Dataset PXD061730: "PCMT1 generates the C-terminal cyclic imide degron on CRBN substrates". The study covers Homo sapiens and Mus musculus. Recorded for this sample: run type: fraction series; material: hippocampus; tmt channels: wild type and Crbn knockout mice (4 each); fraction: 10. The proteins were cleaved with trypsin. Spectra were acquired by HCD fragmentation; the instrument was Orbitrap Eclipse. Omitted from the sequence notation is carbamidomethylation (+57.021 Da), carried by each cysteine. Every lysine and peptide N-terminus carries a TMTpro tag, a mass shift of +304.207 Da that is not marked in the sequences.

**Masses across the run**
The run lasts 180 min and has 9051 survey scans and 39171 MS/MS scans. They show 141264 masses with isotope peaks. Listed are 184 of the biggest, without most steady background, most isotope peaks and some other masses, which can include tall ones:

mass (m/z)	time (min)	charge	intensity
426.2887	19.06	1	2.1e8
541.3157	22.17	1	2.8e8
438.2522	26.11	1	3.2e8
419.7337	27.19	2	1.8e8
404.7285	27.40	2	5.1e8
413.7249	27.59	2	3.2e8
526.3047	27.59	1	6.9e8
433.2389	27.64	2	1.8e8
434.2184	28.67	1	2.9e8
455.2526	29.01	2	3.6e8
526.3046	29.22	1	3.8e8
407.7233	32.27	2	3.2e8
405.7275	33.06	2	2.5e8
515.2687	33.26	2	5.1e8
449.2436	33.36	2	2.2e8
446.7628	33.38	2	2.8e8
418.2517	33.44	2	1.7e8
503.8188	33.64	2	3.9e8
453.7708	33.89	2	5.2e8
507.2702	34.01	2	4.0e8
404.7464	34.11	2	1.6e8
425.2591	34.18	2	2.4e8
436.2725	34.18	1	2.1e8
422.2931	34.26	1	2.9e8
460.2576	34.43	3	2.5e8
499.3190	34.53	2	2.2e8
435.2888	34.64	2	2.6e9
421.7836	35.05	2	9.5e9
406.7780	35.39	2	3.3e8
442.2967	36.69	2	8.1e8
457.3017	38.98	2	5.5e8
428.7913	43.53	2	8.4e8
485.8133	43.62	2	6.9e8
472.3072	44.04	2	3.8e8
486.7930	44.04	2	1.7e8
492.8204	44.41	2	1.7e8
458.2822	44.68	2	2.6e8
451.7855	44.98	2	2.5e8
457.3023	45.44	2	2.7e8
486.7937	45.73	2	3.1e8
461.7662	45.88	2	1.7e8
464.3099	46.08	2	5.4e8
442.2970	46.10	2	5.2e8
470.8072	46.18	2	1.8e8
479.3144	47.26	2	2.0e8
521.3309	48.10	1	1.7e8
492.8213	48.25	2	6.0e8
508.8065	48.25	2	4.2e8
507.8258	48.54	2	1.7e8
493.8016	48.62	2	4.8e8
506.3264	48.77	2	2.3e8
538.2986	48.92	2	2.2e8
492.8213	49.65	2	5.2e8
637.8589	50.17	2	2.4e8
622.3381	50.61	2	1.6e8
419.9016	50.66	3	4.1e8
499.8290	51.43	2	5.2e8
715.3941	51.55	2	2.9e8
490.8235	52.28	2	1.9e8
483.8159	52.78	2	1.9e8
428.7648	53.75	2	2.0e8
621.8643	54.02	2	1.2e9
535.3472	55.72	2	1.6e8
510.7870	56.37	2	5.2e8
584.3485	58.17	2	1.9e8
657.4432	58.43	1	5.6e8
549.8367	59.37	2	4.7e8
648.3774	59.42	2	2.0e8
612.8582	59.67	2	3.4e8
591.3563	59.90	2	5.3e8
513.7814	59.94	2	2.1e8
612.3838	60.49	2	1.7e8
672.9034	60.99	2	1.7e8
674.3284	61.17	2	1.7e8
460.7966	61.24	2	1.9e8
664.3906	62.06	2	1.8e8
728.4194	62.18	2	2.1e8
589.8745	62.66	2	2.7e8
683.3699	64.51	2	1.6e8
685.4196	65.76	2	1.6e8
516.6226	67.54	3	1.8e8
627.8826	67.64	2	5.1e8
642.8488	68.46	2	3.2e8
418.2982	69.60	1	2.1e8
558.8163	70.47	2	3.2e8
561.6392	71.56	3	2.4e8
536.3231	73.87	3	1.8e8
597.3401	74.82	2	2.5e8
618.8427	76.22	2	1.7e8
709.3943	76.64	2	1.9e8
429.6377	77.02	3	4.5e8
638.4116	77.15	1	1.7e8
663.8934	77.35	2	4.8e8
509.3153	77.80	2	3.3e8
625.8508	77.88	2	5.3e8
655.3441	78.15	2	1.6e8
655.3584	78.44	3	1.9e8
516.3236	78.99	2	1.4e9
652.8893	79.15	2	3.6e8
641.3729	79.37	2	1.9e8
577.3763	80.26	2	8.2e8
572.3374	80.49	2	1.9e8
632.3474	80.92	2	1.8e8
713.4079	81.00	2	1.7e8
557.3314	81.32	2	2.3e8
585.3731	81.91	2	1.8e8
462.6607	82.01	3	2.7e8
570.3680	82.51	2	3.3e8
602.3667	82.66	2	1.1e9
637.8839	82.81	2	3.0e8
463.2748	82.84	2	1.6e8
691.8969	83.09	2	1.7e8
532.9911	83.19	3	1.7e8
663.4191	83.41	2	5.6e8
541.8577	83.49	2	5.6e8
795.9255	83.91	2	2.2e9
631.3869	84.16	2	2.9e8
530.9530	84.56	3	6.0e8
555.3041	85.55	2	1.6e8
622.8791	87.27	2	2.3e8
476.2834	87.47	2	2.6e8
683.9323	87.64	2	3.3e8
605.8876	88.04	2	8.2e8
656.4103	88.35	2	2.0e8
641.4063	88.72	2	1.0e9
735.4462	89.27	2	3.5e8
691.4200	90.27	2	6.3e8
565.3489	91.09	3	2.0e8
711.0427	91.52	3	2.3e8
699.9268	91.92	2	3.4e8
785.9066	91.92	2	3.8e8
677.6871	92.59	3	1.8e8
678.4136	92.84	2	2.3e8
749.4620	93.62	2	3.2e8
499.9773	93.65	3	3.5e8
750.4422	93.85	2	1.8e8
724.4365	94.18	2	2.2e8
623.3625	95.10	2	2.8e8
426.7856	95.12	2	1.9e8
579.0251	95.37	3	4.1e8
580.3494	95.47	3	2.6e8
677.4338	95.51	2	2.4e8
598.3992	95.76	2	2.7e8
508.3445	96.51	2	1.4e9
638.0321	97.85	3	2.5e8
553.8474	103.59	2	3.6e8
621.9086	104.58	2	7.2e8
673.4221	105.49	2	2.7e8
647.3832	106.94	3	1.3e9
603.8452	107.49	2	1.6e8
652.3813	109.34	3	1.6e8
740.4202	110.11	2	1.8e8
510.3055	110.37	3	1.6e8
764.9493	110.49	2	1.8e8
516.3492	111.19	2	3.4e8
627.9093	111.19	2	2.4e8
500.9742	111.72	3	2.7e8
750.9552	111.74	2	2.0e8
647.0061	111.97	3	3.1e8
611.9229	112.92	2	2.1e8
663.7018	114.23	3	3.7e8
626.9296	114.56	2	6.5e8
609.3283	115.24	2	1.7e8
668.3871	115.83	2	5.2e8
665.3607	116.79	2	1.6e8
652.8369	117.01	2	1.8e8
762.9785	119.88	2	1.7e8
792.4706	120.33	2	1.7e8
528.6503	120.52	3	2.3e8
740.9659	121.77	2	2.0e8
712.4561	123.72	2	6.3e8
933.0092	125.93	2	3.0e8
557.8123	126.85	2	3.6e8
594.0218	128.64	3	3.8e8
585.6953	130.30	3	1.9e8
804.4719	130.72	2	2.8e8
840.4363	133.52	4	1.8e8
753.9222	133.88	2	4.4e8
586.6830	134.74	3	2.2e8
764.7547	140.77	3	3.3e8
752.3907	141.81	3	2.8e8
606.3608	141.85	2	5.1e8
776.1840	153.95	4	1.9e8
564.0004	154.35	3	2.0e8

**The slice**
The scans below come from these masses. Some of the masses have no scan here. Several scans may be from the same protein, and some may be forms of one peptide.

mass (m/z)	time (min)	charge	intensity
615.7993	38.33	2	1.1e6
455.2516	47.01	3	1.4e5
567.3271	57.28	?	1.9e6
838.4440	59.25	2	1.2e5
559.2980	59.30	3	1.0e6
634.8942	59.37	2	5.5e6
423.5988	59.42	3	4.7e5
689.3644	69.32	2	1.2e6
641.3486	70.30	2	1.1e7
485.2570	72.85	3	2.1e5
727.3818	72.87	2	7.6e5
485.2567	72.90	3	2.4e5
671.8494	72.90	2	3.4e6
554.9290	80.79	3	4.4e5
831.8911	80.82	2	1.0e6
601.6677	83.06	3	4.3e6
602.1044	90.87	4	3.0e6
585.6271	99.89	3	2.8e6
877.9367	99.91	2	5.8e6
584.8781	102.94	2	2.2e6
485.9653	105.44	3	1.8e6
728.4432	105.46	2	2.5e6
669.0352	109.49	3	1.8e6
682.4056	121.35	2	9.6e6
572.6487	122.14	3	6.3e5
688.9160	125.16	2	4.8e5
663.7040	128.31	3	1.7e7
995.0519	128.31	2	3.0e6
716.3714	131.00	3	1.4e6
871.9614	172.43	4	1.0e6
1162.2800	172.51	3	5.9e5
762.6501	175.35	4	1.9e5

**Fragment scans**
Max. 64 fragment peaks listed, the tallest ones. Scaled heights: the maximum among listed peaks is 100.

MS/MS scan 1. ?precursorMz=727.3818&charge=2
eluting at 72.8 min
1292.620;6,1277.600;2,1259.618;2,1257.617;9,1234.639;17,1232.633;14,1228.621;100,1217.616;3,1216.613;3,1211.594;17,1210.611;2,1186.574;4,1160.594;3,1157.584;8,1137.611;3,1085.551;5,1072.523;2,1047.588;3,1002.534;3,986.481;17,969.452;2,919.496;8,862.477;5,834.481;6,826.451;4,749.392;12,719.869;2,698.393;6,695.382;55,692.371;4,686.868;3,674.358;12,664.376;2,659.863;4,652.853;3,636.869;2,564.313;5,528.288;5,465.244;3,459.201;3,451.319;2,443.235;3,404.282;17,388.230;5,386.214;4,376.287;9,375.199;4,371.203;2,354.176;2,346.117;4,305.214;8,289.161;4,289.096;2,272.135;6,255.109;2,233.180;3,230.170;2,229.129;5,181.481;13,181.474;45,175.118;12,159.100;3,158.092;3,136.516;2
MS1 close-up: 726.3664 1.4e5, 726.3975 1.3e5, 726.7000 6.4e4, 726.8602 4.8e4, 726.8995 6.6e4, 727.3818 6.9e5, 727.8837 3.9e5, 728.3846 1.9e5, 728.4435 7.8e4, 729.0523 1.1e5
Interpretation: VCQGIGM(ox)VNR, 99%
Identified fragments: 695.382 -> parent-CH4SO++, 986.481 -> y9-CH4SO+, 404.282 -> b1+, 749.392 -> b4+, 175.118 -> y1+, 674.358 -> b3-H2O+, 376.287 -> a1+, 919.496 -> b6+, 305.214 -> intact tag, 272.135 -> y2-NH3+, 834.481 -> a5+, 698.393 -> y7-CH4SO+, 862.477 -> b5+, 564.313 -> b2+, 388.230 -> y3+, 528.288 -> y5-CH4SO+, 692.371 -> b3+, 826.451 -> y8-CH4SO+, 346.117 -> internal CQG, 289.161 -> y2+, 459.201 -> internal CQGI, 158.092 -> y1-NH3+, 1002.534 -> b7-CH4SO+, 664.376 -> a3+, 371.203 -> y3-NH3+

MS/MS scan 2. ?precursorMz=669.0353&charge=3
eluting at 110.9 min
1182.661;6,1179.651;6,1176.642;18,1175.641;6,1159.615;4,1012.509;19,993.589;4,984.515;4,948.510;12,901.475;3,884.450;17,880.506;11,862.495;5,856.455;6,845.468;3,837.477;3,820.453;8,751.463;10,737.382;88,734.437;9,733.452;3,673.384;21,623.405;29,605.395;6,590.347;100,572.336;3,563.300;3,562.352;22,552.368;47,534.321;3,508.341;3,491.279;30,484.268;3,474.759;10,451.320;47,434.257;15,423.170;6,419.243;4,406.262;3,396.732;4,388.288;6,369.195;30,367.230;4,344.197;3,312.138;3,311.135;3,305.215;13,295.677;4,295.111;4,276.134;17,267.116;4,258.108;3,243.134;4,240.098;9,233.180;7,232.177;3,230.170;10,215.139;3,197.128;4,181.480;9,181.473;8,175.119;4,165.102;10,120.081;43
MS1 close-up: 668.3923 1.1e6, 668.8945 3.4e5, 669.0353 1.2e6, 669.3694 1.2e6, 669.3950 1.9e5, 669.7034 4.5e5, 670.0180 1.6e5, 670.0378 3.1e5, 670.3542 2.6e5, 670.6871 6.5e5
Interpretation: EGVM(ox)FQIEQATK, 99%
Identified fragments: 590.347 -> b3+, 737.382 -> b4+, 552.368 -> y2+, 451.320 -> y1+, 120.081 -> immonium F, 491.279 -> b2+, 623.405 -> y3+, 562.352 -> a3+, 673.384 -> b4-CH4SO+, 1012.509 -> b6+, 884.450 -> b5+, 276.134 -> internal FQ, 434.257 -> b1+, 305.215 -> intact tag, 948.510 -> b6-CH4SO+, 880.506 -> y5+, 751.463 -> y4+, 240.098 -> internal EQ-H2O, 734.437 -> y4-NH3+, 820.453 -> b5-CH4SO+, 856.455 -> a5+, 423.170 -> internal M(ox)FQ, 605.395 -> y3-H2O+, 862.495 -> y5-H2O+, 993.589 -> y6+, 243.134 -> internal IE, 267.116 -> internal M(ox)F-CO, 984.515 -> a6+, 367.230 -> y4-H2O++, 295.111 -> internal M(ox)F, 572.336 -> b3-H2O+, 215.139 -> internal IE-CO, 258.108 -> internal EQ, 733.452 -> y4-H2O+, 406.262 -> a1+

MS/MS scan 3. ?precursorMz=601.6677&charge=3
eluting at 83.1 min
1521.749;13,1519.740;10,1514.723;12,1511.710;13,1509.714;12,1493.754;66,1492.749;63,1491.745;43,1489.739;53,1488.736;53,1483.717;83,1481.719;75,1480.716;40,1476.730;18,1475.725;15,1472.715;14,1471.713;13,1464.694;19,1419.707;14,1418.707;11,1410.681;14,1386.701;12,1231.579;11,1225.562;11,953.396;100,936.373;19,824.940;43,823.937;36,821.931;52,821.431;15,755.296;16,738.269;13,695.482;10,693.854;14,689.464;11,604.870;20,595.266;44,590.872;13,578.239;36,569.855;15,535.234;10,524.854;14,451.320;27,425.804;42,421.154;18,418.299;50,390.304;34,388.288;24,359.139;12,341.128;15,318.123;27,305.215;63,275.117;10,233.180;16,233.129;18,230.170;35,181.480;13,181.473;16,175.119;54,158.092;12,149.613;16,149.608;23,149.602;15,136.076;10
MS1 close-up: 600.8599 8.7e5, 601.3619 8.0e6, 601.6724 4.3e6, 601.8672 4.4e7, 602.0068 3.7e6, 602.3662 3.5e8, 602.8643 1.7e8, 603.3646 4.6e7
Interpretation: IKPTCPYCR, 99%
Identified fragments: 953.396 -> y7+, 305.215 -> intact tag, 175.119 -> y1+, 418.299 -> b1+, 595.266 -> y4+, 425.804 -> b2++, 578.239 -> y4-NH3+, 390.304 -> a1+, 318.123 -> y2-NH3+, 604.870 -> b5++, 936.373 -> y7-NH3+, 421.154 -> internal CPY, 755.296 -> y5+, 341.128 -> internal PTC-H2O, 524.854 -> b4++, 738.269 -> y5-NH3+, 359.139 -> internal PTC, 158.092 -> y1-NH3+, 136.076 -> immonium Y

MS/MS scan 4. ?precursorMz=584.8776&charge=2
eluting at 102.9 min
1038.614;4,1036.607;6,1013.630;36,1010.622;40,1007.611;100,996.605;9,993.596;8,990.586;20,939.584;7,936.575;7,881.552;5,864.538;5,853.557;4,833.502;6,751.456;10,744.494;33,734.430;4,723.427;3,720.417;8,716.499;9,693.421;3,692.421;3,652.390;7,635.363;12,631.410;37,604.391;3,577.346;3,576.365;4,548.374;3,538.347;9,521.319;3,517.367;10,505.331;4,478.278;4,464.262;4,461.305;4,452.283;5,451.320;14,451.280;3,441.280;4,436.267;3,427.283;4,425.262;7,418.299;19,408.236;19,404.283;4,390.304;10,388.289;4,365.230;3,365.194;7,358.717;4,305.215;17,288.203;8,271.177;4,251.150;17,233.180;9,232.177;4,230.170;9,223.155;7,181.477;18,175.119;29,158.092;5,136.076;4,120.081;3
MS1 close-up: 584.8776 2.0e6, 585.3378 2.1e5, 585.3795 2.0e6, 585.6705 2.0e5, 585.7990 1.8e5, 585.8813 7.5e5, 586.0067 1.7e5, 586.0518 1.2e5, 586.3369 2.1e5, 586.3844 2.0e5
Interpretation: LVNLHLR, 99%
Identified fragments: 631.410 -> b3+, 744.494 -> b4+, 175.119 -> y1+, 418.299 -> b1+, 408.236 -> y3-NH3+, 305.215 -> intact tag, 635.363 -> y5-NH3+, 751.456 -> y6+, 517.367 -> b2+, 390.304 -> a1+, 538.347 -> y4+, 716.499 -> a4+, 288.203 -> y2+, 365.194 -> internal NLH, 425.262 -> y3+, 652.390 -> y5+, 158.092 -> y1-NH3+, 881.552 -> b5+, 576.365 -> parent-NH3++, 853.557 -> a5+, 464.262 -> internal VNLH, 271.177 -> y2-NH3+, 734.430 -> y6-NH3+, 478.278 -> internal NLHL, 441.280 -> b5++, 521.319 -> y4-NH3+

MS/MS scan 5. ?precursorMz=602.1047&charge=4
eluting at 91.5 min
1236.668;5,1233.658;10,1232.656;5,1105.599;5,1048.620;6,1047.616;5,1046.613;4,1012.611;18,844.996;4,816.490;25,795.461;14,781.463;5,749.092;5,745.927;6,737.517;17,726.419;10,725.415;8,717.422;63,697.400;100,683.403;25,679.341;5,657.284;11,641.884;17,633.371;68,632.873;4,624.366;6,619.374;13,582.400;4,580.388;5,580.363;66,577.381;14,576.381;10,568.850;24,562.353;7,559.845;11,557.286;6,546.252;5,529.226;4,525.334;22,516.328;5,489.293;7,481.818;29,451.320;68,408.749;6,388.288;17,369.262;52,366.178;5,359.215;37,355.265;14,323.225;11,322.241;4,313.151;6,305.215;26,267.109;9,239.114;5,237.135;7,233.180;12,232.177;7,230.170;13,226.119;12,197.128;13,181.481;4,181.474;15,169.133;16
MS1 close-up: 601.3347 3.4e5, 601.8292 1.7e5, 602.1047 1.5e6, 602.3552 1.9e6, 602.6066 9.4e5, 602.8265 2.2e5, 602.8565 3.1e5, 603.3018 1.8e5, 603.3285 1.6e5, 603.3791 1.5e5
Interpretation: KPQSSEQPVVHEK, 99%
Identified fragments: 697.400 -> b7++, 633.371 -> b6++, 451.320 -> y1+, 580.363 -> y2+, 717.422 -> y3+, 369.262 -> b1++, 359.215 -> y3++, 481.818 -> b3++, 305.215 -> intact tag, 816.490 -> y4+, 568.850 -> b5++, 525.334 -> b4++, 1012.611 -> y6+, 737.517 -> b1+, 169.133 -> internal PV-CO, 795.461 -> b9++, 197.128 -> internal PV, 226.119 -> internal PQ, 657.284 -> internal PQSSEQ, 559.845 -> b5-H2O++, 267.109 -> internal HE, 562.353 -> y2-H2O+, 237.135 -> internal VH, 624.366 -> b6-H2O++, 408.749 -> y4++, 745.927 -> b8++, 313.151 -> internal PQS, 239.114 -> internal HE-CO, 366.178 -> internal VHE, 516.328 -> b4-H2O++, 529.226 -> internal PQSSE, 844.996 -> b10++

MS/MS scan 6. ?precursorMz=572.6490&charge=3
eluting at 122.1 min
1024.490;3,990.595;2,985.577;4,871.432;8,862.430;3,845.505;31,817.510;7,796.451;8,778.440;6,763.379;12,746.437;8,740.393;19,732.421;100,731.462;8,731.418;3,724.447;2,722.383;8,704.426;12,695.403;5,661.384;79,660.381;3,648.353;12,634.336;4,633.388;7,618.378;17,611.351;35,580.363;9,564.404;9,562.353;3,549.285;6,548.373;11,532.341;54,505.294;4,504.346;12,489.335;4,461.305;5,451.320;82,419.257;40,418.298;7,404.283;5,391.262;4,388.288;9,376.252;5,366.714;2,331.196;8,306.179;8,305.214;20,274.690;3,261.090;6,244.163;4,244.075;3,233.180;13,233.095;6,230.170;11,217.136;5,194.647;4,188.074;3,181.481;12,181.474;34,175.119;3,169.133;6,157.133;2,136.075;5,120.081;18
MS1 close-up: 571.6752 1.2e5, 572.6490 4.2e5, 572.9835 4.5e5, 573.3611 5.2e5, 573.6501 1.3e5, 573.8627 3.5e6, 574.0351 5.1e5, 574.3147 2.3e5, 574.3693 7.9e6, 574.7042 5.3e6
Interpretation: NIEALMECK, 99%
Identified fragments: 732.421 -> b4+, 451.320 -> y1+, 661.384 -> b3+, 532.341 -> b2+, 419.257 -> b1+, 611.351 -> y2+, 845.505 -> b5+, 305.214 -> intact tag, 740.393 -> y3+, 504.346 -> a2+, 704.426 -> a4+, 871.432 -> y4+, 722.383 -> y3-H2O+, 306.179 -> y2++, 817.510 -> a5+, 633.388 -> a3+, 233.095 -> internal ME-CO, 261.090 -> internal ME, 391.262 -> a1+

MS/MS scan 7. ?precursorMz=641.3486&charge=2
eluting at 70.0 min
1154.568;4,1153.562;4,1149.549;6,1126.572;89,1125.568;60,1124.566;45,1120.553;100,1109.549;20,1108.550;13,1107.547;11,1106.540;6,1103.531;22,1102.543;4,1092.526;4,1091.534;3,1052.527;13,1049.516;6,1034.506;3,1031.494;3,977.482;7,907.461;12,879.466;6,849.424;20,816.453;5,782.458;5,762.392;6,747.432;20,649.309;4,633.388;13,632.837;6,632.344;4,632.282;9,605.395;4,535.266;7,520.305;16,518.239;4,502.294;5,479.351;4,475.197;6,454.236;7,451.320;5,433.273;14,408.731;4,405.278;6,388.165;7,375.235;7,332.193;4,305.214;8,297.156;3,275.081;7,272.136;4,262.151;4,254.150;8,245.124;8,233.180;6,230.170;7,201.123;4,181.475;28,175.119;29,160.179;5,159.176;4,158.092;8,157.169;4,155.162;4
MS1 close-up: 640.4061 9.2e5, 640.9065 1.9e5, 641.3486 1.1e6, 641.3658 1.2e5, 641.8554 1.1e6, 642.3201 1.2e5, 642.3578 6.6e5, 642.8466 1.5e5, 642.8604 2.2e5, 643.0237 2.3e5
Interpretation: QSLNCLSR, 99%
Identified fragments: 175.119 -> y1+, 747.432 -> b4+, 849.424 -> y7+, 520.305 -> b2+, 433.273 -> b1+, 633.388 -> b3+, 907.461 -> b5+, 632.282 -> y5-NH3+, 158.092 -> y1-NH3+, 245.124 -> y2-NH3+, 305.214 -> intact tag, 375.235 -> y3+, 388.165 -> internal LNC, 535.266 -> y4+, 879.466 -> a5+, 632.837 -> parent-NH3++, 475.197 -> internal SLNC, 405.278 -> a1+, 762.392 -> y6+, 502.294 -> b2-H2O+, 262.151 -> y2+, 649.309 -> y5+, 518.239 -> y4-NH3+, 632.344 -> parent-H2O++, 605.395 -> a3+

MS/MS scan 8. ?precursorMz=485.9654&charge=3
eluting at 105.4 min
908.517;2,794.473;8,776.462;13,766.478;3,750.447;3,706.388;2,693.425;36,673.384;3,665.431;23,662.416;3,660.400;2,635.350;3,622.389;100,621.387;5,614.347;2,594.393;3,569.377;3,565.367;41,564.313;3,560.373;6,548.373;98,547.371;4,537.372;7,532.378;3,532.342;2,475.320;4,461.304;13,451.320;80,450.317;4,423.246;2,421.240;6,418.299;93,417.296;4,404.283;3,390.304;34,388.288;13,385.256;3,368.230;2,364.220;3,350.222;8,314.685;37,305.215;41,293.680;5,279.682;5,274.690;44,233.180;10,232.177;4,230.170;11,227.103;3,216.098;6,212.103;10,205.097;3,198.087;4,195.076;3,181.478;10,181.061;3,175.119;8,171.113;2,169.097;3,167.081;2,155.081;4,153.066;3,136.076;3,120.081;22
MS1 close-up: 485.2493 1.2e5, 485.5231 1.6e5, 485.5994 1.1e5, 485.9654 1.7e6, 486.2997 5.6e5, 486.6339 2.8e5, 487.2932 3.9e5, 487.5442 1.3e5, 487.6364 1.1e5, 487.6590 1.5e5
Interpretation: LFGATNPK, 99%
Identified fragments: 622.389 -> b3+, 548.373 -> y2+, 418.299 -> b1+, 451.320 -> y1+, 274.690 -> y2++, 565.367 -> b2+, 305.215 -> intact tag, 693.425 -> b4+, 390.304 -> a1+, 665.431 -> a4+, 120.081 -> immonium F, 776.462 -> b5-H2O+, 212.103 -> internal NP, 794.473 -> b5+, 537.372 -> a2+, 216.098 -> internal TN, 198.087 -> internal TN-H2O, 594.393 -> a3+, 766.478 -> a5+, 662.416 -> y3+, 205.097 -> internal FG, 908.517 -> b6+

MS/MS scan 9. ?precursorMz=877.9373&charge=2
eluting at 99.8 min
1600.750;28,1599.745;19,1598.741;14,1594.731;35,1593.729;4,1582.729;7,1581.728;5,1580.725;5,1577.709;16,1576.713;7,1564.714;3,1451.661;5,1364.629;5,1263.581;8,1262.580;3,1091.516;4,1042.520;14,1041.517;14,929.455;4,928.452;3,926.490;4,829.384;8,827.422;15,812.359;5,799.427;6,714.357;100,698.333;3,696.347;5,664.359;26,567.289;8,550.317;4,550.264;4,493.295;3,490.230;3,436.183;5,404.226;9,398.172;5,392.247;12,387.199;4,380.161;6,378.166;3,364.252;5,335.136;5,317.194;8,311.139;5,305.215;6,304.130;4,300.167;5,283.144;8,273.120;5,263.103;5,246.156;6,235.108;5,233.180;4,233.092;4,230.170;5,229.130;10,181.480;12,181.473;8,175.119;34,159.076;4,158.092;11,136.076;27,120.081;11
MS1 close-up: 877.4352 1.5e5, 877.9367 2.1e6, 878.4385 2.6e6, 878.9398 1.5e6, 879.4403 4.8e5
Interpretation: STGNYVDFYSAAR, 99%
Identified fragments: 714.357 -> y6+, 175.119 -> y1+, 136.076 -> immonium Y, 664.359 -> b4+, 827.422 -> b5+, 1042.520 -> b7+ isotope, 1041.517 -> b7+, 392.247 -> b1+, 158.092 -> y1-NH3+, 120.081 -> immonium F, 229.130 -> y2-NH3+, 404.226 -> y4+, 567.289 -> y5+, 829.384 -> y7+, 283.144 -> internal FY-CO, 317.194 -> y3+, 799.427 -> a5+, 305.215 -> intact tag, 380.161 -> internal FYS-H2O, 246.156 -> y2+, 273.120 -> internal TGN, 300.167 -> y3-NH3+, 696.347 -> y6-H2O+, 263.103 -> internal DF, 311.139 -> internal FY, 398.172 -> internal FYS, 235.108 -> internal DF-CO, 812.359 -> y7-NH3+, 436.183 -> internal TGNY, 364.252 -> a1+, 335.136 -> internal GNY, 387.199 -> y4-NH3+, 550.317 -> b3+, 926.490 -> b6+, 1091.516 -> y9+, 159.076 -> internal TG, 550.264 -> y5-NH3+, 493.295 -> b2+, 928.452 -> y8+, 378.166 -> internal YVD, 1262.580 -> y11+

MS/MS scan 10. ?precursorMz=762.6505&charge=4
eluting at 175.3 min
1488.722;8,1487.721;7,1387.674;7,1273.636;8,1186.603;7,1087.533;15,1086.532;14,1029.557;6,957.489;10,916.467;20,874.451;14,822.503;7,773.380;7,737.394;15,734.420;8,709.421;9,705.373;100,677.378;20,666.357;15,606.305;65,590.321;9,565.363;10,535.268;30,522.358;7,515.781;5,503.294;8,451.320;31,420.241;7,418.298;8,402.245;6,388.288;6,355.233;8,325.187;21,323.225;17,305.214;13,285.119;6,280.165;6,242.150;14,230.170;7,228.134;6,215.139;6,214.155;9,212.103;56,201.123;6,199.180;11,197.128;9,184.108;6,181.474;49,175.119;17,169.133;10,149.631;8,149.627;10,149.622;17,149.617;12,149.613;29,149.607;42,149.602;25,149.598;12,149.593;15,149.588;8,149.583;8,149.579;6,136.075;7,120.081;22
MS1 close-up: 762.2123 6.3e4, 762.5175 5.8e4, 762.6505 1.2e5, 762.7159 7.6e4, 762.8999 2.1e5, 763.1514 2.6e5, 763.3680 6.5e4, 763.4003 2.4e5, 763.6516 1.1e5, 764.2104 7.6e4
Interpretation: DDAVPNLIQLITNSVEM(ox)HAYTVQR, 99%
Identified fragments: 705.373 -> b4+, 606.305 -> b3+, 535.268 -> b2+, 325.187 -> internal PNL, 677.378 -> a4+, 916.467 -> b6+, 175.119 -> y1+, 666.357 -> y5+, 737.394 -> y6+, 1087.533 -> y9-CH4SO+ isotope, 1086.532 -> y9-CH4SO+, 874.451 -> y7+, 305.214 -> intact tag, 957.489 -> y8-CH4SO+, 355.233 -> internal LIQ, 503.294 -> y4+, 1488.722 -> y13-CH4SO+ isotope, 1487.721 -> y13-CH4SO+, 136.075 -> immonium Y, 420.241 -> b1+, 1029.557 -> b7+, 402.245 -> y3+

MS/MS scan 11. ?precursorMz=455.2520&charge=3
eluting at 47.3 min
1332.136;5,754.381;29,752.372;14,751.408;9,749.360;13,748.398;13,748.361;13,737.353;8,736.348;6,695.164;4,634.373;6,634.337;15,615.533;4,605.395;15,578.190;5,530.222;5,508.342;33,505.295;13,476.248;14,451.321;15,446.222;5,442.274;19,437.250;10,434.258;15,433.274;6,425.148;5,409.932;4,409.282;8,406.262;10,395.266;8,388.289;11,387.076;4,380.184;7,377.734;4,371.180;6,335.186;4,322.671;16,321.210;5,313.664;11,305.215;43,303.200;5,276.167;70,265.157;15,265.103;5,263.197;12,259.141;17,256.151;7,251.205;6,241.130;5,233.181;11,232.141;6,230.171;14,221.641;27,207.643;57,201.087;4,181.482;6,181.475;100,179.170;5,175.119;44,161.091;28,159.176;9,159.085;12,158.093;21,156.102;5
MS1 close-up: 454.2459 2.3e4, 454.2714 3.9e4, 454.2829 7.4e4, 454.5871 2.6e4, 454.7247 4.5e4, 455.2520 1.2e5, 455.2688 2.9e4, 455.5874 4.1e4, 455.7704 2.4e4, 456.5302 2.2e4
Interpretation: HSDDPGK, 98%
Identified fragments: 305.215 -> intact tag, 508.342 -> y2+, 221.641 -> b1++, 442.274 -> b1+, 322.671 -> b3++, 451.321 -> y1+, 265.157 -> b2++, 605.395 -> y3+, 313.664 -> b3-H2O++, 380.184 -> b4++, 256.151 -> b2-H2O++, 371.180 -> b4-H2O++, 303.200 -> y3++

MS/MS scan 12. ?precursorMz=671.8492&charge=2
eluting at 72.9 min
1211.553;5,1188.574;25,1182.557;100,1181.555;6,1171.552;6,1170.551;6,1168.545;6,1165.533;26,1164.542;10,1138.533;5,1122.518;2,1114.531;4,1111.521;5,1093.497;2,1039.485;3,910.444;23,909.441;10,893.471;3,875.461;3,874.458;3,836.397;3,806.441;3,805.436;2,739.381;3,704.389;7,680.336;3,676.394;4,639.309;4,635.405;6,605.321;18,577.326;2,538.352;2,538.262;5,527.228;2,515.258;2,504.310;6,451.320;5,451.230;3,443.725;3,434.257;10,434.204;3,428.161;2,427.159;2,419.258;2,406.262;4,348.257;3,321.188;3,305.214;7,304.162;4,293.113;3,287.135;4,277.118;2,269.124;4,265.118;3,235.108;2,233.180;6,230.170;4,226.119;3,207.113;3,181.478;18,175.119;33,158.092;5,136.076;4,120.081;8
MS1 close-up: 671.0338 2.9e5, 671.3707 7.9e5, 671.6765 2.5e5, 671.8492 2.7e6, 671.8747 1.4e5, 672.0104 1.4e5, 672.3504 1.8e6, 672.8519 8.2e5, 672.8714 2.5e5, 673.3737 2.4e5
Interpretation: EGNVTSFER, 99%
Identified fragments: 175.119 -> y1+, 605.321 -> b3+, 909.441 -> y8+, 434.257 -> b1+, 120.081 -> immonium F, 704.389 -> b4+, 305.214 -> intact tag, 158.092 -> y1-NH3+, 538.262 -> y4+, 287.135 -> y2-NH3+, 676.394 -> a4+, 406.262 -> a1+, 639.309 -> y5+, 304.162 -> y2+, 434.204 -> y3-NH3+, 451.230 -> y3+, 874.458 -> b6-H2O+, 805.436 -> b5+, 577.326 -> a3+

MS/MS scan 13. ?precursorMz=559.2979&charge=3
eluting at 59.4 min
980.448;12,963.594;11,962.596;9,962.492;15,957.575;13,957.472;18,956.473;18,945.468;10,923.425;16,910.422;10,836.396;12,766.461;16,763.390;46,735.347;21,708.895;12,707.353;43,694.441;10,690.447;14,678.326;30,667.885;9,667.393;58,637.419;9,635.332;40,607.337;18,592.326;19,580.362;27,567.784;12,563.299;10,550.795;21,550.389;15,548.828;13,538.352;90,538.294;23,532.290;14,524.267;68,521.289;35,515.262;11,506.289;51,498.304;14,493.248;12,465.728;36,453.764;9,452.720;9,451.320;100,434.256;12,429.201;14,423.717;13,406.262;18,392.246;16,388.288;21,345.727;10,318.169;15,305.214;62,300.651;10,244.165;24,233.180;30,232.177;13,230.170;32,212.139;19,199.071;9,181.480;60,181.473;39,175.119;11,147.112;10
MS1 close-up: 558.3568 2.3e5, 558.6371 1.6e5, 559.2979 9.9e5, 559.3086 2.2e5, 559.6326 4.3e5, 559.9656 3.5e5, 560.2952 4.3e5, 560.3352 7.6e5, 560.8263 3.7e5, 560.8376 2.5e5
Interpretation: SNEQM(ox)VSEK, 99%
Identified fragments: 451.320 -> y1+, 305.214 -> intact tag, 667.393 -> y3+, 506.289 -> b2+, 763.390 -> b4+, 635.332 -> b3+, 580.362 -> y2+, 607.337 -> a3+, 392.246 -> b1+, 766.461 -> y4+, 910.422 -> b5+

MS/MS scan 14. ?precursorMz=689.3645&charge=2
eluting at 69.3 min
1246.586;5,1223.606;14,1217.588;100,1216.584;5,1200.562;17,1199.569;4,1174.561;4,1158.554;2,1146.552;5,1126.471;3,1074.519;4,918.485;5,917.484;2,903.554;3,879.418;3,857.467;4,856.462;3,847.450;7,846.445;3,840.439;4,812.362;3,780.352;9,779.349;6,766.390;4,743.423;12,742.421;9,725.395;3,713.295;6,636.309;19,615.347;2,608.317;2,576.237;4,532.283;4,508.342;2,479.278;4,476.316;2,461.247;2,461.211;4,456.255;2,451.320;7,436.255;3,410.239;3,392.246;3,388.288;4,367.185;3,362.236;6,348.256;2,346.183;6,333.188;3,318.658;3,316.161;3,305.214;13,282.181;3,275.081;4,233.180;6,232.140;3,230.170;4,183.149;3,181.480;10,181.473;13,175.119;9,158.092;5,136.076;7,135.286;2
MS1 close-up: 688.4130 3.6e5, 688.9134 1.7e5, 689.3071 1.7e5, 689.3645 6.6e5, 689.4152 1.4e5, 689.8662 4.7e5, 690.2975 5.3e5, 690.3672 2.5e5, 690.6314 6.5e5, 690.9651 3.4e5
Interpretation: GCNPLAQTGR, 99%
Identified fragments: 636.309 -> b3+, 305.214 -> intact tag, 175.119 -> y1+, 742.421 -> y7+, 362.236 -> b1+, 158.092 -> y1-NH3+, 532.283 -> y5+, 232.140 -> y2+, 846.445 -> b5+, 856.462 -> y8+, 333.188 -> y3+, 725.395 -> y7-NH3+, 316.161 -> y3-NH3+, 461.247 -> y4+, 917.484 -> b6+, 608.317 -> a3+
Looks chimeric with: MGGDDVM(ox)ACVHDDNGR/3 at m/z 690.30, with 346.183 -> y3+, 461.211 -> y4+, 576.237 -> y5+, 713.295 -> y6+, 780.352 -> b5+, 812.362 -> y7+, 879.418 -> b6+

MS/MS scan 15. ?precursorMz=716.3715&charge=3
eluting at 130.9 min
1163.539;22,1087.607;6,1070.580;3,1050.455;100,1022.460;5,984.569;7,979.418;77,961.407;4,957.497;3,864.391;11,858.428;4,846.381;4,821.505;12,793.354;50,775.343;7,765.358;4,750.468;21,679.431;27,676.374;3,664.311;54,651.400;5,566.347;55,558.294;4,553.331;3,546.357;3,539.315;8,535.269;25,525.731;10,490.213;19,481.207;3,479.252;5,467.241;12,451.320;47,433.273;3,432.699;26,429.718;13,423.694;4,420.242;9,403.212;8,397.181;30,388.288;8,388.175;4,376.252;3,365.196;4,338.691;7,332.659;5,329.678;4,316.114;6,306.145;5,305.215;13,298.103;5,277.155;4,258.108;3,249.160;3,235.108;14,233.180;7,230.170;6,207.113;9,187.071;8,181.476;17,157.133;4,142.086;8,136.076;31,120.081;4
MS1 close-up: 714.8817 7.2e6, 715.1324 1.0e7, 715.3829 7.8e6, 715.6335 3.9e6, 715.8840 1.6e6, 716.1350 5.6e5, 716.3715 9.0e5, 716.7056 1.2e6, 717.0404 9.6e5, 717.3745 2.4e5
Interpretation: DDEEADAIYAALDK, 99%
Identified fragments: 1050.455 -> b7+, 979.418 -> b6+, 566.347 -> y2+, 664.311 -> b3+, 793.354 -> b4+, 451.320 -> y1+, 136.076 -> immonium Y, 679.431 -> y3+, 535.269 -> b2+, 1163.539 -> b8+, 750.468 -> y4+, 235.108 -> internal YA, 305.215 -> intact tag, 821.505 -> y5+, 864.391 -> b5+, 420.242 -> b1+, 207.113 -> internal YA-CO, 187.071 -> internal AD, 984.569 -> y6+, 775.343 -> b4-H2O+, 316.114 -> internal EAD, 298.103 -> internal EAD-H2O, 306.145 -> internal YAA, 1022.460 -> a7+, 961.407 -> b6-H2O+, 277.155 -> internal IY, 765.358 -> a4+, 846.381 -> b5-H2O+, 258.108 -> internal ADA, 249.160 -> internal IY-CO

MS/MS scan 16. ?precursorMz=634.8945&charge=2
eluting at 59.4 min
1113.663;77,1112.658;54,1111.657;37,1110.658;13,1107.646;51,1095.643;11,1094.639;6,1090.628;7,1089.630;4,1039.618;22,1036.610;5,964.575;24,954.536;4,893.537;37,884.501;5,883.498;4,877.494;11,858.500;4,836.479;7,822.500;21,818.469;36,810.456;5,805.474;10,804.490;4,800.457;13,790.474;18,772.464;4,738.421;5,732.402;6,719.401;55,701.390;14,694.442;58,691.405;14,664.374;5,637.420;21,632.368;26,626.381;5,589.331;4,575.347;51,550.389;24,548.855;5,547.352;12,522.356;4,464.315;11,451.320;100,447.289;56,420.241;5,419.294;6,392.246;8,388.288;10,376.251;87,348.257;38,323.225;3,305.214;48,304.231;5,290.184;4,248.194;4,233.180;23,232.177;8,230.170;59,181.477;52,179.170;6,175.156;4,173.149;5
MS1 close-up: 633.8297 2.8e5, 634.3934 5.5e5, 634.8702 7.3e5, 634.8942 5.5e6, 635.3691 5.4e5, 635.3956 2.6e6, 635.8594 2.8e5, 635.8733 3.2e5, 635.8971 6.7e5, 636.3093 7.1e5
Interpretation: AAQGSVK, 99%
Identified fragments: 451.320 -> y1+, 376.251 -> b1+, 694.442 -> y4+, 447.289 -> b2+, 719.401 -> b5+, 575.347 -> b3+, 305.214 -> intact tag, 348.257 -> a1+, 893.537 -> y6+, 818.469 -> b6+, 632.368 -> b4+, 550.389 -> y2+, 822.500 -> y5+, 637.420 -> y3+, 790.474 -> a6+, 701.390 -> b5-H2O+, 691.405 -> a5+, 800.457 -> b6-H2O+, 547.352 -> a3+, 805.474 -> y5-NH3+, 419.294 -> a2+, 626.381 -> parent-NH3++, 804.490 -> y5-H2O+

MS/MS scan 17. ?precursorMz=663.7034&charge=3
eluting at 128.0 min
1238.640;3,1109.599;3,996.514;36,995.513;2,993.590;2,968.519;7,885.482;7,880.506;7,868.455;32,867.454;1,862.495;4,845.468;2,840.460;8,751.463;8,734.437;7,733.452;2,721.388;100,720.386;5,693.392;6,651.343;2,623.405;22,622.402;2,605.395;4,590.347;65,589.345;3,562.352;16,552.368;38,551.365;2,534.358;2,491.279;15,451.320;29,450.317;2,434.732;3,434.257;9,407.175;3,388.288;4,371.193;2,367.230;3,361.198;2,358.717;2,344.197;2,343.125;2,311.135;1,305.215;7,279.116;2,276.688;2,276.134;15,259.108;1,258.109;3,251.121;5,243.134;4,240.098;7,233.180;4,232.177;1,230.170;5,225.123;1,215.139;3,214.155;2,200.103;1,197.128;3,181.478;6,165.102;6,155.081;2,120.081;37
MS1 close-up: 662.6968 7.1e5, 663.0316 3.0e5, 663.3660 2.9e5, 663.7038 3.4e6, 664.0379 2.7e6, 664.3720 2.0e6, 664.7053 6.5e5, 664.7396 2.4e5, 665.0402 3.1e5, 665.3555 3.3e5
Relative to scan 2, the neutral mass is about 16.00 Da lighter. Recurring here: scan 2's b2+, b3+, y1+, y2+, y3+, y4+, y5+ and y6+. Moved by the same mass: that scan's b4+ to 721.388, b5+ to 868.455, b6+ to 996.514.
Interpretation: EGVMFQIEQATK, 99%
Identified fragments: 721.388 -> b4+, 590.347 -> b3+, 552.368 -> y2+, 120.081 -> immonium F, 996.514 -> b6+, 868.455 -> b5+, 451.320 -> y1+, 623.405 -> y3+, 562.352 -> a3+, 491.279 -> b2+, 276.134 -> internal FQ, 434.257 -> b1+, 751.463 -> y4+, 840.460 -> a5+, 240.098 -> internal EQ-H2O, 734.437 -> y4-NH3+, 880.506 -> y5+, 305.215 -> intact tag, 968.519 -> a6+, 693.392 -> a4+, 251.121 -> internal MF-CO, 862.495 -> y5-H2O+, 605.395 -> y3-H2O+, 243.134 -> internal IE, 367.230 -> y4-H2O++, 1109.599 -> b7+, 258.109 -> internal EQ, 407.175 -> internal MFQ, 1238.640 -> b8+, 215.139 -> internal IE-CO, 371.193 -> internal QIE, 279.116 -> internal MF, 733.452 -> y4-H2O+, 534.358 -> y2-H2O+, 993.590 -> y6+, 276.688 -> y2++, 225.123 -> internal IE-H2O, 200.103 -> internal QA

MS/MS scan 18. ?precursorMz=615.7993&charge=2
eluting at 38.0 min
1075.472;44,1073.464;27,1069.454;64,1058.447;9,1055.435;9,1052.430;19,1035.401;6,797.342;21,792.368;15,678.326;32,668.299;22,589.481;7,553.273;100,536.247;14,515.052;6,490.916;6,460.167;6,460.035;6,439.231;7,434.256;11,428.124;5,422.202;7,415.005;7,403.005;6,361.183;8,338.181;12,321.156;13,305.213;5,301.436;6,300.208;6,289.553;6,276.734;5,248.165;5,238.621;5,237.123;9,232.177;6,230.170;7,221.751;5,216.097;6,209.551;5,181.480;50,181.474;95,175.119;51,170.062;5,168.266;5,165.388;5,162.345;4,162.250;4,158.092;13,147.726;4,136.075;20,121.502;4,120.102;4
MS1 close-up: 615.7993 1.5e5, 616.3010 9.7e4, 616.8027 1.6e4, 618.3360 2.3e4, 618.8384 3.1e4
Interpretation: EEDNTYR, 99%
Identified fragments: 553.273 -> y4+, 175.119 -> y1+, 678.326 -> b3+, 668.299 -> y5+, 797.342 -> y6+, 136.075 -> immonium Y, 792.368 -> b4+, 536.247 -> y4-NH3+, 321.156 -> y2-NH3+, 158.092 -> y1-NH3+, 338.181 -> y2+, 434.256 -> b1+, 422.202 -> y3-NH3+, 439.231 -> y3+, 460.167 -> internal EDNT, 216.097 -> internal NT, 305.213 -> intact tag

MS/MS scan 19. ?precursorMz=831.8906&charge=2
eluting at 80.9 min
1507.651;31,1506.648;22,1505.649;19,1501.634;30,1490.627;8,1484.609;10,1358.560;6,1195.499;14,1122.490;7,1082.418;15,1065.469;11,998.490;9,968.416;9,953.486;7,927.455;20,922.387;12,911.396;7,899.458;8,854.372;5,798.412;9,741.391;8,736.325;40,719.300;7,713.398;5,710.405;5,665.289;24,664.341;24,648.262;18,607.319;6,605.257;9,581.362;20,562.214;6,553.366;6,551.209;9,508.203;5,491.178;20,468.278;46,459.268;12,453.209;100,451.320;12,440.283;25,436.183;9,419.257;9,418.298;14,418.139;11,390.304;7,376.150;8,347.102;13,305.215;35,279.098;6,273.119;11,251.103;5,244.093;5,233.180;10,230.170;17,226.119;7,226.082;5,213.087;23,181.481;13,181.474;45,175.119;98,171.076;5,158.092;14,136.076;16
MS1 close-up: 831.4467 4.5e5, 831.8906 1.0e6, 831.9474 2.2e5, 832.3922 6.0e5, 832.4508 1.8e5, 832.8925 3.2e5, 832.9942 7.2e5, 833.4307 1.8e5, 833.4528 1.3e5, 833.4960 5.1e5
Interpretation: YICGEAPDYDR, 99%
Identified fragments: 453.209 -> y3+, 175.119 -> y1+, 468.278 -> b1+, 736.325 -> y6+, 305.215 -> intact tag, 440.283 -> a1+, 665.289 -> y5+, 213.087 -> internal PD, 581.362 -> b2+, 491.178 -> internal PDYD, 927.455 -> b5+, 648.262 -> y5-NH3+, 136.076 -> immonium Y, 1082.418 -> y9+, 158.092 -> y1-NH3+, 1195.499 -> y10+, 347.102 -> internal CGE, 922.387 -> y8+, 273.119 -> y2-NH3+, 418.139 -> internal CGEA, 551.209 -> y4-NH3+, 998.490 -> b6+, 436.183 -> y3-NH3+, 798.412 -> b4+, 376.150 -> internal PDY, 741.391 -> b3+, 899.458 -> a5+, 719.300 -> y6-NH3+, 553.366 -> a2+, 279.098 -> internal DY, 251.103 -> internal DY-CO, 713.398 -> a3+
Looks chimeric with: NMGGPYGGGNYGPGGSGGSGGYGGR/3 at m/z 832.04, with 607.319 -> b3+, 664.341 -> b4+, 854.372 -> y10+, 911.396 -> y11+, 968.416 -> y12+, 1065.469 -> y13+, 1122.490 -> y14+

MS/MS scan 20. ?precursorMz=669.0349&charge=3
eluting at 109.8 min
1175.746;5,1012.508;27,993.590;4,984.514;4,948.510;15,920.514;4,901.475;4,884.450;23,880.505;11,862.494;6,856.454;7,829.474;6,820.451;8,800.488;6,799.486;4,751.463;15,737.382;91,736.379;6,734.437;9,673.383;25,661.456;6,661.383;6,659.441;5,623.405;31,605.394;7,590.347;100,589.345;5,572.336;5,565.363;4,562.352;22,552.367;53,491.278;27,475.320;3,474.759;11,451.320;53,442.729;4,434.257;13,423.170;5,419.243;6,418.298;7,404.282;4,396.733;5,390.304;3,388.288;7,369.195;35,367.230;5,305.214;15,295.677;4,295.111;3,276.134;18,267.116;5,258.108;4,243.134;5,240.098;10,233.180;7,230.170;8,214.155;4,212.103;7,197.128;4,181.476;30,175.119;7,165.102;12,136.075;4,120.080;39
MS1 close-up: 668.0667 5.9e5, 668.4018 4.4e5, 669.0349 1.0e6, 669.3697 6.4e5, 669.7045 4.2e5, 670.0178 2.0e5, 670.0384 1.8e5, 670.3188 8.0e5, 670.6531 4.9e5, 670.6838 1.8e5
Same precursor as scan 2. Recurring here: that scan's b5+, b6+, y1+, y2+, y3+, y4+, y5+ and y6+.
Interpretation: EGVM(ox)FQIEQATK, 99%
Identified fragments: 590.347 -> b3+, 737.382 -> b4+, 451.320 -> y1+, 552.367 -> y2+, 120.080 -> immonium F, 623.405 -> y3+, 1012.508 -> b6+, 491.278 -> b2+, 673.383 -> b4-CH4SO+, 884.450 -> b5+, 562.352 -> a3+, 276.134 -> internal FQ, 948.510 -> b6-CH4SO+, 305.214 -> intact tag, 751.463 -> y4+, 434.257 -> b1+, 880.505 -> y5+, 240.098 -> internal EQ-H2O, 734.437 -> y4-NH3+, 820.451 -> b5-CH4SO+, 856.454 -> a5+, 605.394 -> y3-H2O+, 862.494 -> y5-H2O+, 267.116 -> internal M(ox)F-CO, 572.336 -> b3-H2O+, 423.170 -> internal M(ox)FQ, 367.230 -> y4-H2O++, 243.134 -> internal IE, 258.108 -> internal EQ, 984.514 -> a6+, 993.590 -> y6+, 295.111 -> internal M(ox)F

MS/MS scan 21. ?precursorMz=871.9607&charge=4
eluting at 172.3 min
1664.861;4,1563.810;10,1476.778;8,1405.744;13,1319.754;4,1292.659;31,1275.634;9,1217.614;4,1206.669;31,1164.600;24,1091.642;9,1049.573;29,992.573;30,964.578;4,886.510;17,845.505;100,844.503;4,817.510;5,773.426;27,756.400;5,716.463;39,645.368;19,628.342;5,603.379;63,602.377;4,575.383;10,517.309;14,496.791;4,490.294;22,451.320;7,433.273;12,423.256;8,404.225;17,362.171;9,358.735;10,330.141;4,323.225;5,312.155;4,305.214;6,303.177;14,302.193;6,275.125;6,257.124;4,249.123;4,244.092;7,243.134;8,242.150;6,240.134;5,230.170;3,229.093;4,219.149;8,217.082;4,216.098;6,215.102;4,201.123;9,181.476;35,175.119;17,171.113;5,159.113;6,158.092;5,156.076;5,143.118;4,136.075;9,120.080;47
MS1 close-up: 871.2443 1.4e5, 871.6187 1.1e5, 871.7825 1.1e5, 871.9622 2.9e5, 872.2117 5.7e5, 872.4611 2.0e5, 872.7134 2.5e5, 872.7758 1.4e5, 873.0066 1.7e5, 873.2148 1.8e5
Interpretation: QGLLEFVDITATNNTSAIQDYLQQLTGAR, 99%
Identified fragments: 845.505 -> b5+, 603.379 -> b3+, 120.080 -> immonium F, 716.463 -> b4+, 1206.669 -> b8+, 1292.659 -> y11+, 992.573 -> b6+, 1049.573 -> y9+, 773.426 -> y7+, 1164.600 -> y10+, 490.294 -> b2+, 645.368 -> y6+, 886.510 -> y8+, 404.225 -> y4+, 175.119 -> y1+, 517.309 -> y5+, 303.177 -> y3+, 1405.744 -> y12+, 433.273 -> b1+, 575.383 -> a3+, 1563.810 -> y14+, 1275.634 -> y11-NH3+, 136.075 -> immonium Y, 362.171 -> internal FVD, 1091.642 -> b7+, 243.134 -> internal LE, 1476.778 -> y13+, 244.092 -> internal QD, 305.214 -> intact tag, 242.150 -> internal IQ, 216.098 -> internal TN, 817.510 -> a5+, 628.342 -> y6-NH3+, 756.400 -> y7-NH3+, 171.113 -> internal GL, 158.092 -> y1-NH3+, 1319.754 -> b9+, 257.124 -> internal QQ, 330.141 -> internal TNN, 1664.861 -> y15+, 143.118 -> internal GL-CO, 964.578 -> a6+, 229.093 -> internal NN, 215.102 -> internal VD

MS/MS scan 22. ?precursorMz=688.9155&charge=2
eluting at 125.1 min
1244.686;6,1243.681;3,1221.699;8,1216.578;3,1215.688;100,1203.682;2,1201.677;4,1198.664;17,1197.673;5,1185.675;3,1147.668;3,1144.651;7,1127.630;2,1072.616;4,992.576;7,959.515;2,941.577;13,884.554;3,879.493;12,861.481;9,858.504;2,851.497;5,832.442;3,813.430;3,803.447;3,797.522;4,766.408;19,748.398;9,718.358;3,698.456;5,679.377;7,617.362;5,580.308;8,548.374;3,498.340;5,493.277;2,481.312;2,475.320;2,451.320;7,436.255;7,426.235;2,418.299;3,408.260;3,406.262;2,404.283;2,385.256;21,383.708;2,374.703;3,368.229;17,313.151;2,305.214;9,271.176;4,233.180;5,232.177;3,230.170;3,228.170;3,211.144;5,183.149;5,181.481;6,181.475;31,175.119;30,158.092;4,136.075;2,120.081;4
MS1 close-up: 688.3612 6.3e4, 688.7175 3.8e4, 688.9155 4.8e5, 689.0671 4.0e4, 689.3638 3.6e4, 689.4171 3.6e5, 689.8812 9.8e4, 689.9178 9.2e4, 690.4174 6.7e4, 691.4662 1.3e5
Interpretation: MGSVSLIPLR, 99%
Identified fragments: 175.119 -> y1+, 385.256 -> y3+, 766.408 -> b5+, 368.229 -> y3-NH3+, 941.577 -> y9+, 879.493 -> b6+, 861.481 -> b6-H2O+, 305.214 -> intact tag, 748.398 -> b5-H2O+, 580.308 -> b3+, 992.576 -> b7+, 679.377 -> b4+, 436.255 -> b1+, 498.340 -> y4+, 851.497 -> a6+, 698.456 -> y6+, 271.176 -> y2-NH3+, 158.092 -> y1-NH3+, 797.522 -> y7+, 408.260 -> a1+, 884.554 -> y8+, 493.277 -> b2+, 481.312 -> y4-NH3+

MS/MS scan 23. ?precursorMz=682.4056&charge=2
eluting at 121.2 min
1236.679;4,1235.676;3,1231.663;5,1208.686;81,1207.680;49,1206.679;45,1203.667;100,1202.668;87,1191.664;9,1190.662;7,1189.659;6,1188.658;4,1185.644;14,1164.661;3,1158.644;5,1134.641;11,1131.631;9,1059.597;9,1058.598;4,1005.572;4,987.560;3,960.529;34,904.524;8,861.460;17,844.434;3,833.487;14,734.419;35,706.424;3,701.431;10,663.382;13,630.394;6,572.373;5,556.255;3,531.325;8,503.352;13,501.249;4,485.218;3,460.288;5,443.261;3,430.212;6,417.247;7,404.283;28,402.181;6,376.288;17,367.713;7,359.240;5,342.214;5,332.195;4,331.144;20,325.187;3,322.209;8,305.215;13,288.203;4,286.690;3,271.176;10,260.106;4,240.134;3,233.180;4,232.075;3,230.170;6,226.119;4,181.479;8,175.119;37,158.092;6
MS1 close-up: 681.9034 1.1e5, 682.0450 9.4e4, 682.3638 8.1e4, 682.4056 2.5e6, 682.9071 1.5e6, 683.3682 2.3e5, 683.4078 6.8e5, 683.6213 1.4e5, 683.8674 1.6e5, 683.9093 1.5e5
Interpretation: VVCAVATALR, 99%
Identified fragments: 175.119 -> y1+, 734.419 -> b4+, 960.529 -> y9+, 404.283 -> b1+, 331.144 -> internal VCA, 861.460 -> y8+, 376.288 -> a1+, 833.487 -> b5+, 663.382 -> b3+, 503.352 -> b2+, 305.215 -> intact tag, 271.176 -> y2-NH3+, 701.431 -> y7+, 531.325 -> y5+, 904.524 -> b6+, 402.181 -> internal CAVA, 430.212 -> internal VCAV, 158.092 -> y1-NH3+, 630.394 -> y6+, 342.214 -> y3-NH3+, 359.240 -> y3+, 460.288 -> y4+, 288.203 -> y2+, 1005.572 -> b7+, 1058.598 -> b8-H2O+, 987.560 -> b7-H2O+, 844.434 -> y8-NH3+, 443.261 -> y4-NH3+, 706.424 -> a4+

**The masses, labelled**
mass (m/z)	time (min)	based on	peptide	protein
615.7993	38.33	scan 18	EEDNTYR	Ap1g1
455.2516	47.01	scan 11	HSDDPGK	Phf3
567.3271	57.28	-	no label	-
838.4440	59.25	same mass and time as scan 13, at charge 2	SNEQM(ox)VSEK	Cast
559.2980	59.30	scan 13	SNEQM(ox)VSEK	Cast
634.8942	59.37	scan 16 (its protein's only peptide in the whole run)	AAQGSVK	Lin7b (rests on one peptide)
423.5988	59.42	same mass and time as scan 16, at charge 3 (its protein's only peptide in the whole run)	AAQGSVK	Lin7b (rests on one peptide)
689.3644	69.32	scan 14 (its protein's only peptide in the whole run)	GCNPLAQTGR	Rhpn2 (rests on one peptide)
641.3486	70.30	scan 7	QSLNCLSR	Lancl1
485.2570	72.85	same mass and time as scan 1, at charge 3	VCQGIGM(ox)VNR	Ppil1
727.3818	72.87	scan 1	VCQGIGM(ox)VNR	Ppil1
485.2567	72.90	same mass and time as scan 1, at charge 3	VCQGIGM(ox)VNR	Ppil1
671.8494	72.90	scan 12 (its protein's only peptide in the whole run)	EGNVTSFER	Mrs2 (rests on one peptide)
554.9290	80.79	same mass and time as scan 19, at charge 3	YICGEAPDYDR	Gstm5
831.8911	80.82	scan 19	YICGEAPDYDR	Gstm5
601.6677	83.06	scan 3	IKPTCPYCR	Glrx
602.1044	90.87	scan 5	KPQSSEQPVVHEK	Cast
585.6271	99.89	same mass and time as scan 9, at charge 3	STGNYVDFYSAAR	Ctnnd2
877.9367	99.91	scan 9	STGNYVDFYSAAR	Ctnnd2
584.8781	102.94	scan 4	LVNLHLR	Ftl1
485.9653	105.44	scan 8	LFGATNPK	Naa15
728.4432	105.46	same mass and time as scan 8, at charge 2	LFGATNPK	Naa15
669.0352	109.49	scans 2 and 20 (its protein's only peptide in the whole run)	EGVM(ox)FQIEQATK	Epdr1 (rests on one peptide)
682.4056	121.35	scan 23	VVCAVATALR	Ctnnd2
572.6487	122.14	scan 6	NIEALMECK	Phf3
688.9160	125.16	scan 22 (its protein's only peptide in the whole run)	MGSVSLIPLR	Phosphodiesterase (F7D3W5) (rests on one peptide)
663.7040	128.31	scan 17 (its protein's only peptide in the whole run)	EGVMFQIEQATK	Epdr1 (rests on one peptide)
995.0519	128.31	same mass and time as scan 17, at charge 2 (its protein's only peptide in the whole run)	EGVMFQIEQATK	Epdr1 (rests on one peptide)
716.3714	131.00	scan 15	DDEEADAIYAALDK	Prpf6
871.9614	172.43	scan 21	QGLLEFVDITATNNTSAIQDYLQQLTGAR	Glrx
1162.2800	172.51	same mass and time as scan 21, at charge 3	QGLLEFVDITATNNTSAIQDYLQQLTGAR	Glrx
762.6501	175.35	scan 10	DDAVPNLIQLITNSVEM(ox)HAYTVQR	Ap1g1

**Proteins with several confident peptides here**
- Scans 3 and 21: 2 peptides of Glutaredoxin-1 (Glrx, Q9QUH0). These scans cover residues 19-27 and 40-68 of its 107 residues.
- Scans 5 and 13: 2 peptides of Calpastatin (Cast, P51125). These scans cover residues 117-129 and 165-173 of its 788 residues.
- Scans 6 and 11: 2 peptides of PHD finger protein 3 (Phf3, B2RQG2). These scans cover residues 268-276 and 797-803 of its 2025 residues.
- Scans 9 and 23: 2 peptides of Catenin delta-2 (Ctnnd2, O35927). These scans cover residues 930-939 and 1215-1227 of its 1247 residues.
- Scans 10 and 18: 2 peptides of AP-1 complex subunit gamma-1 (Ap1g1, P22892). These scans cover residues 40-46 and 435-458 of its 822 residues.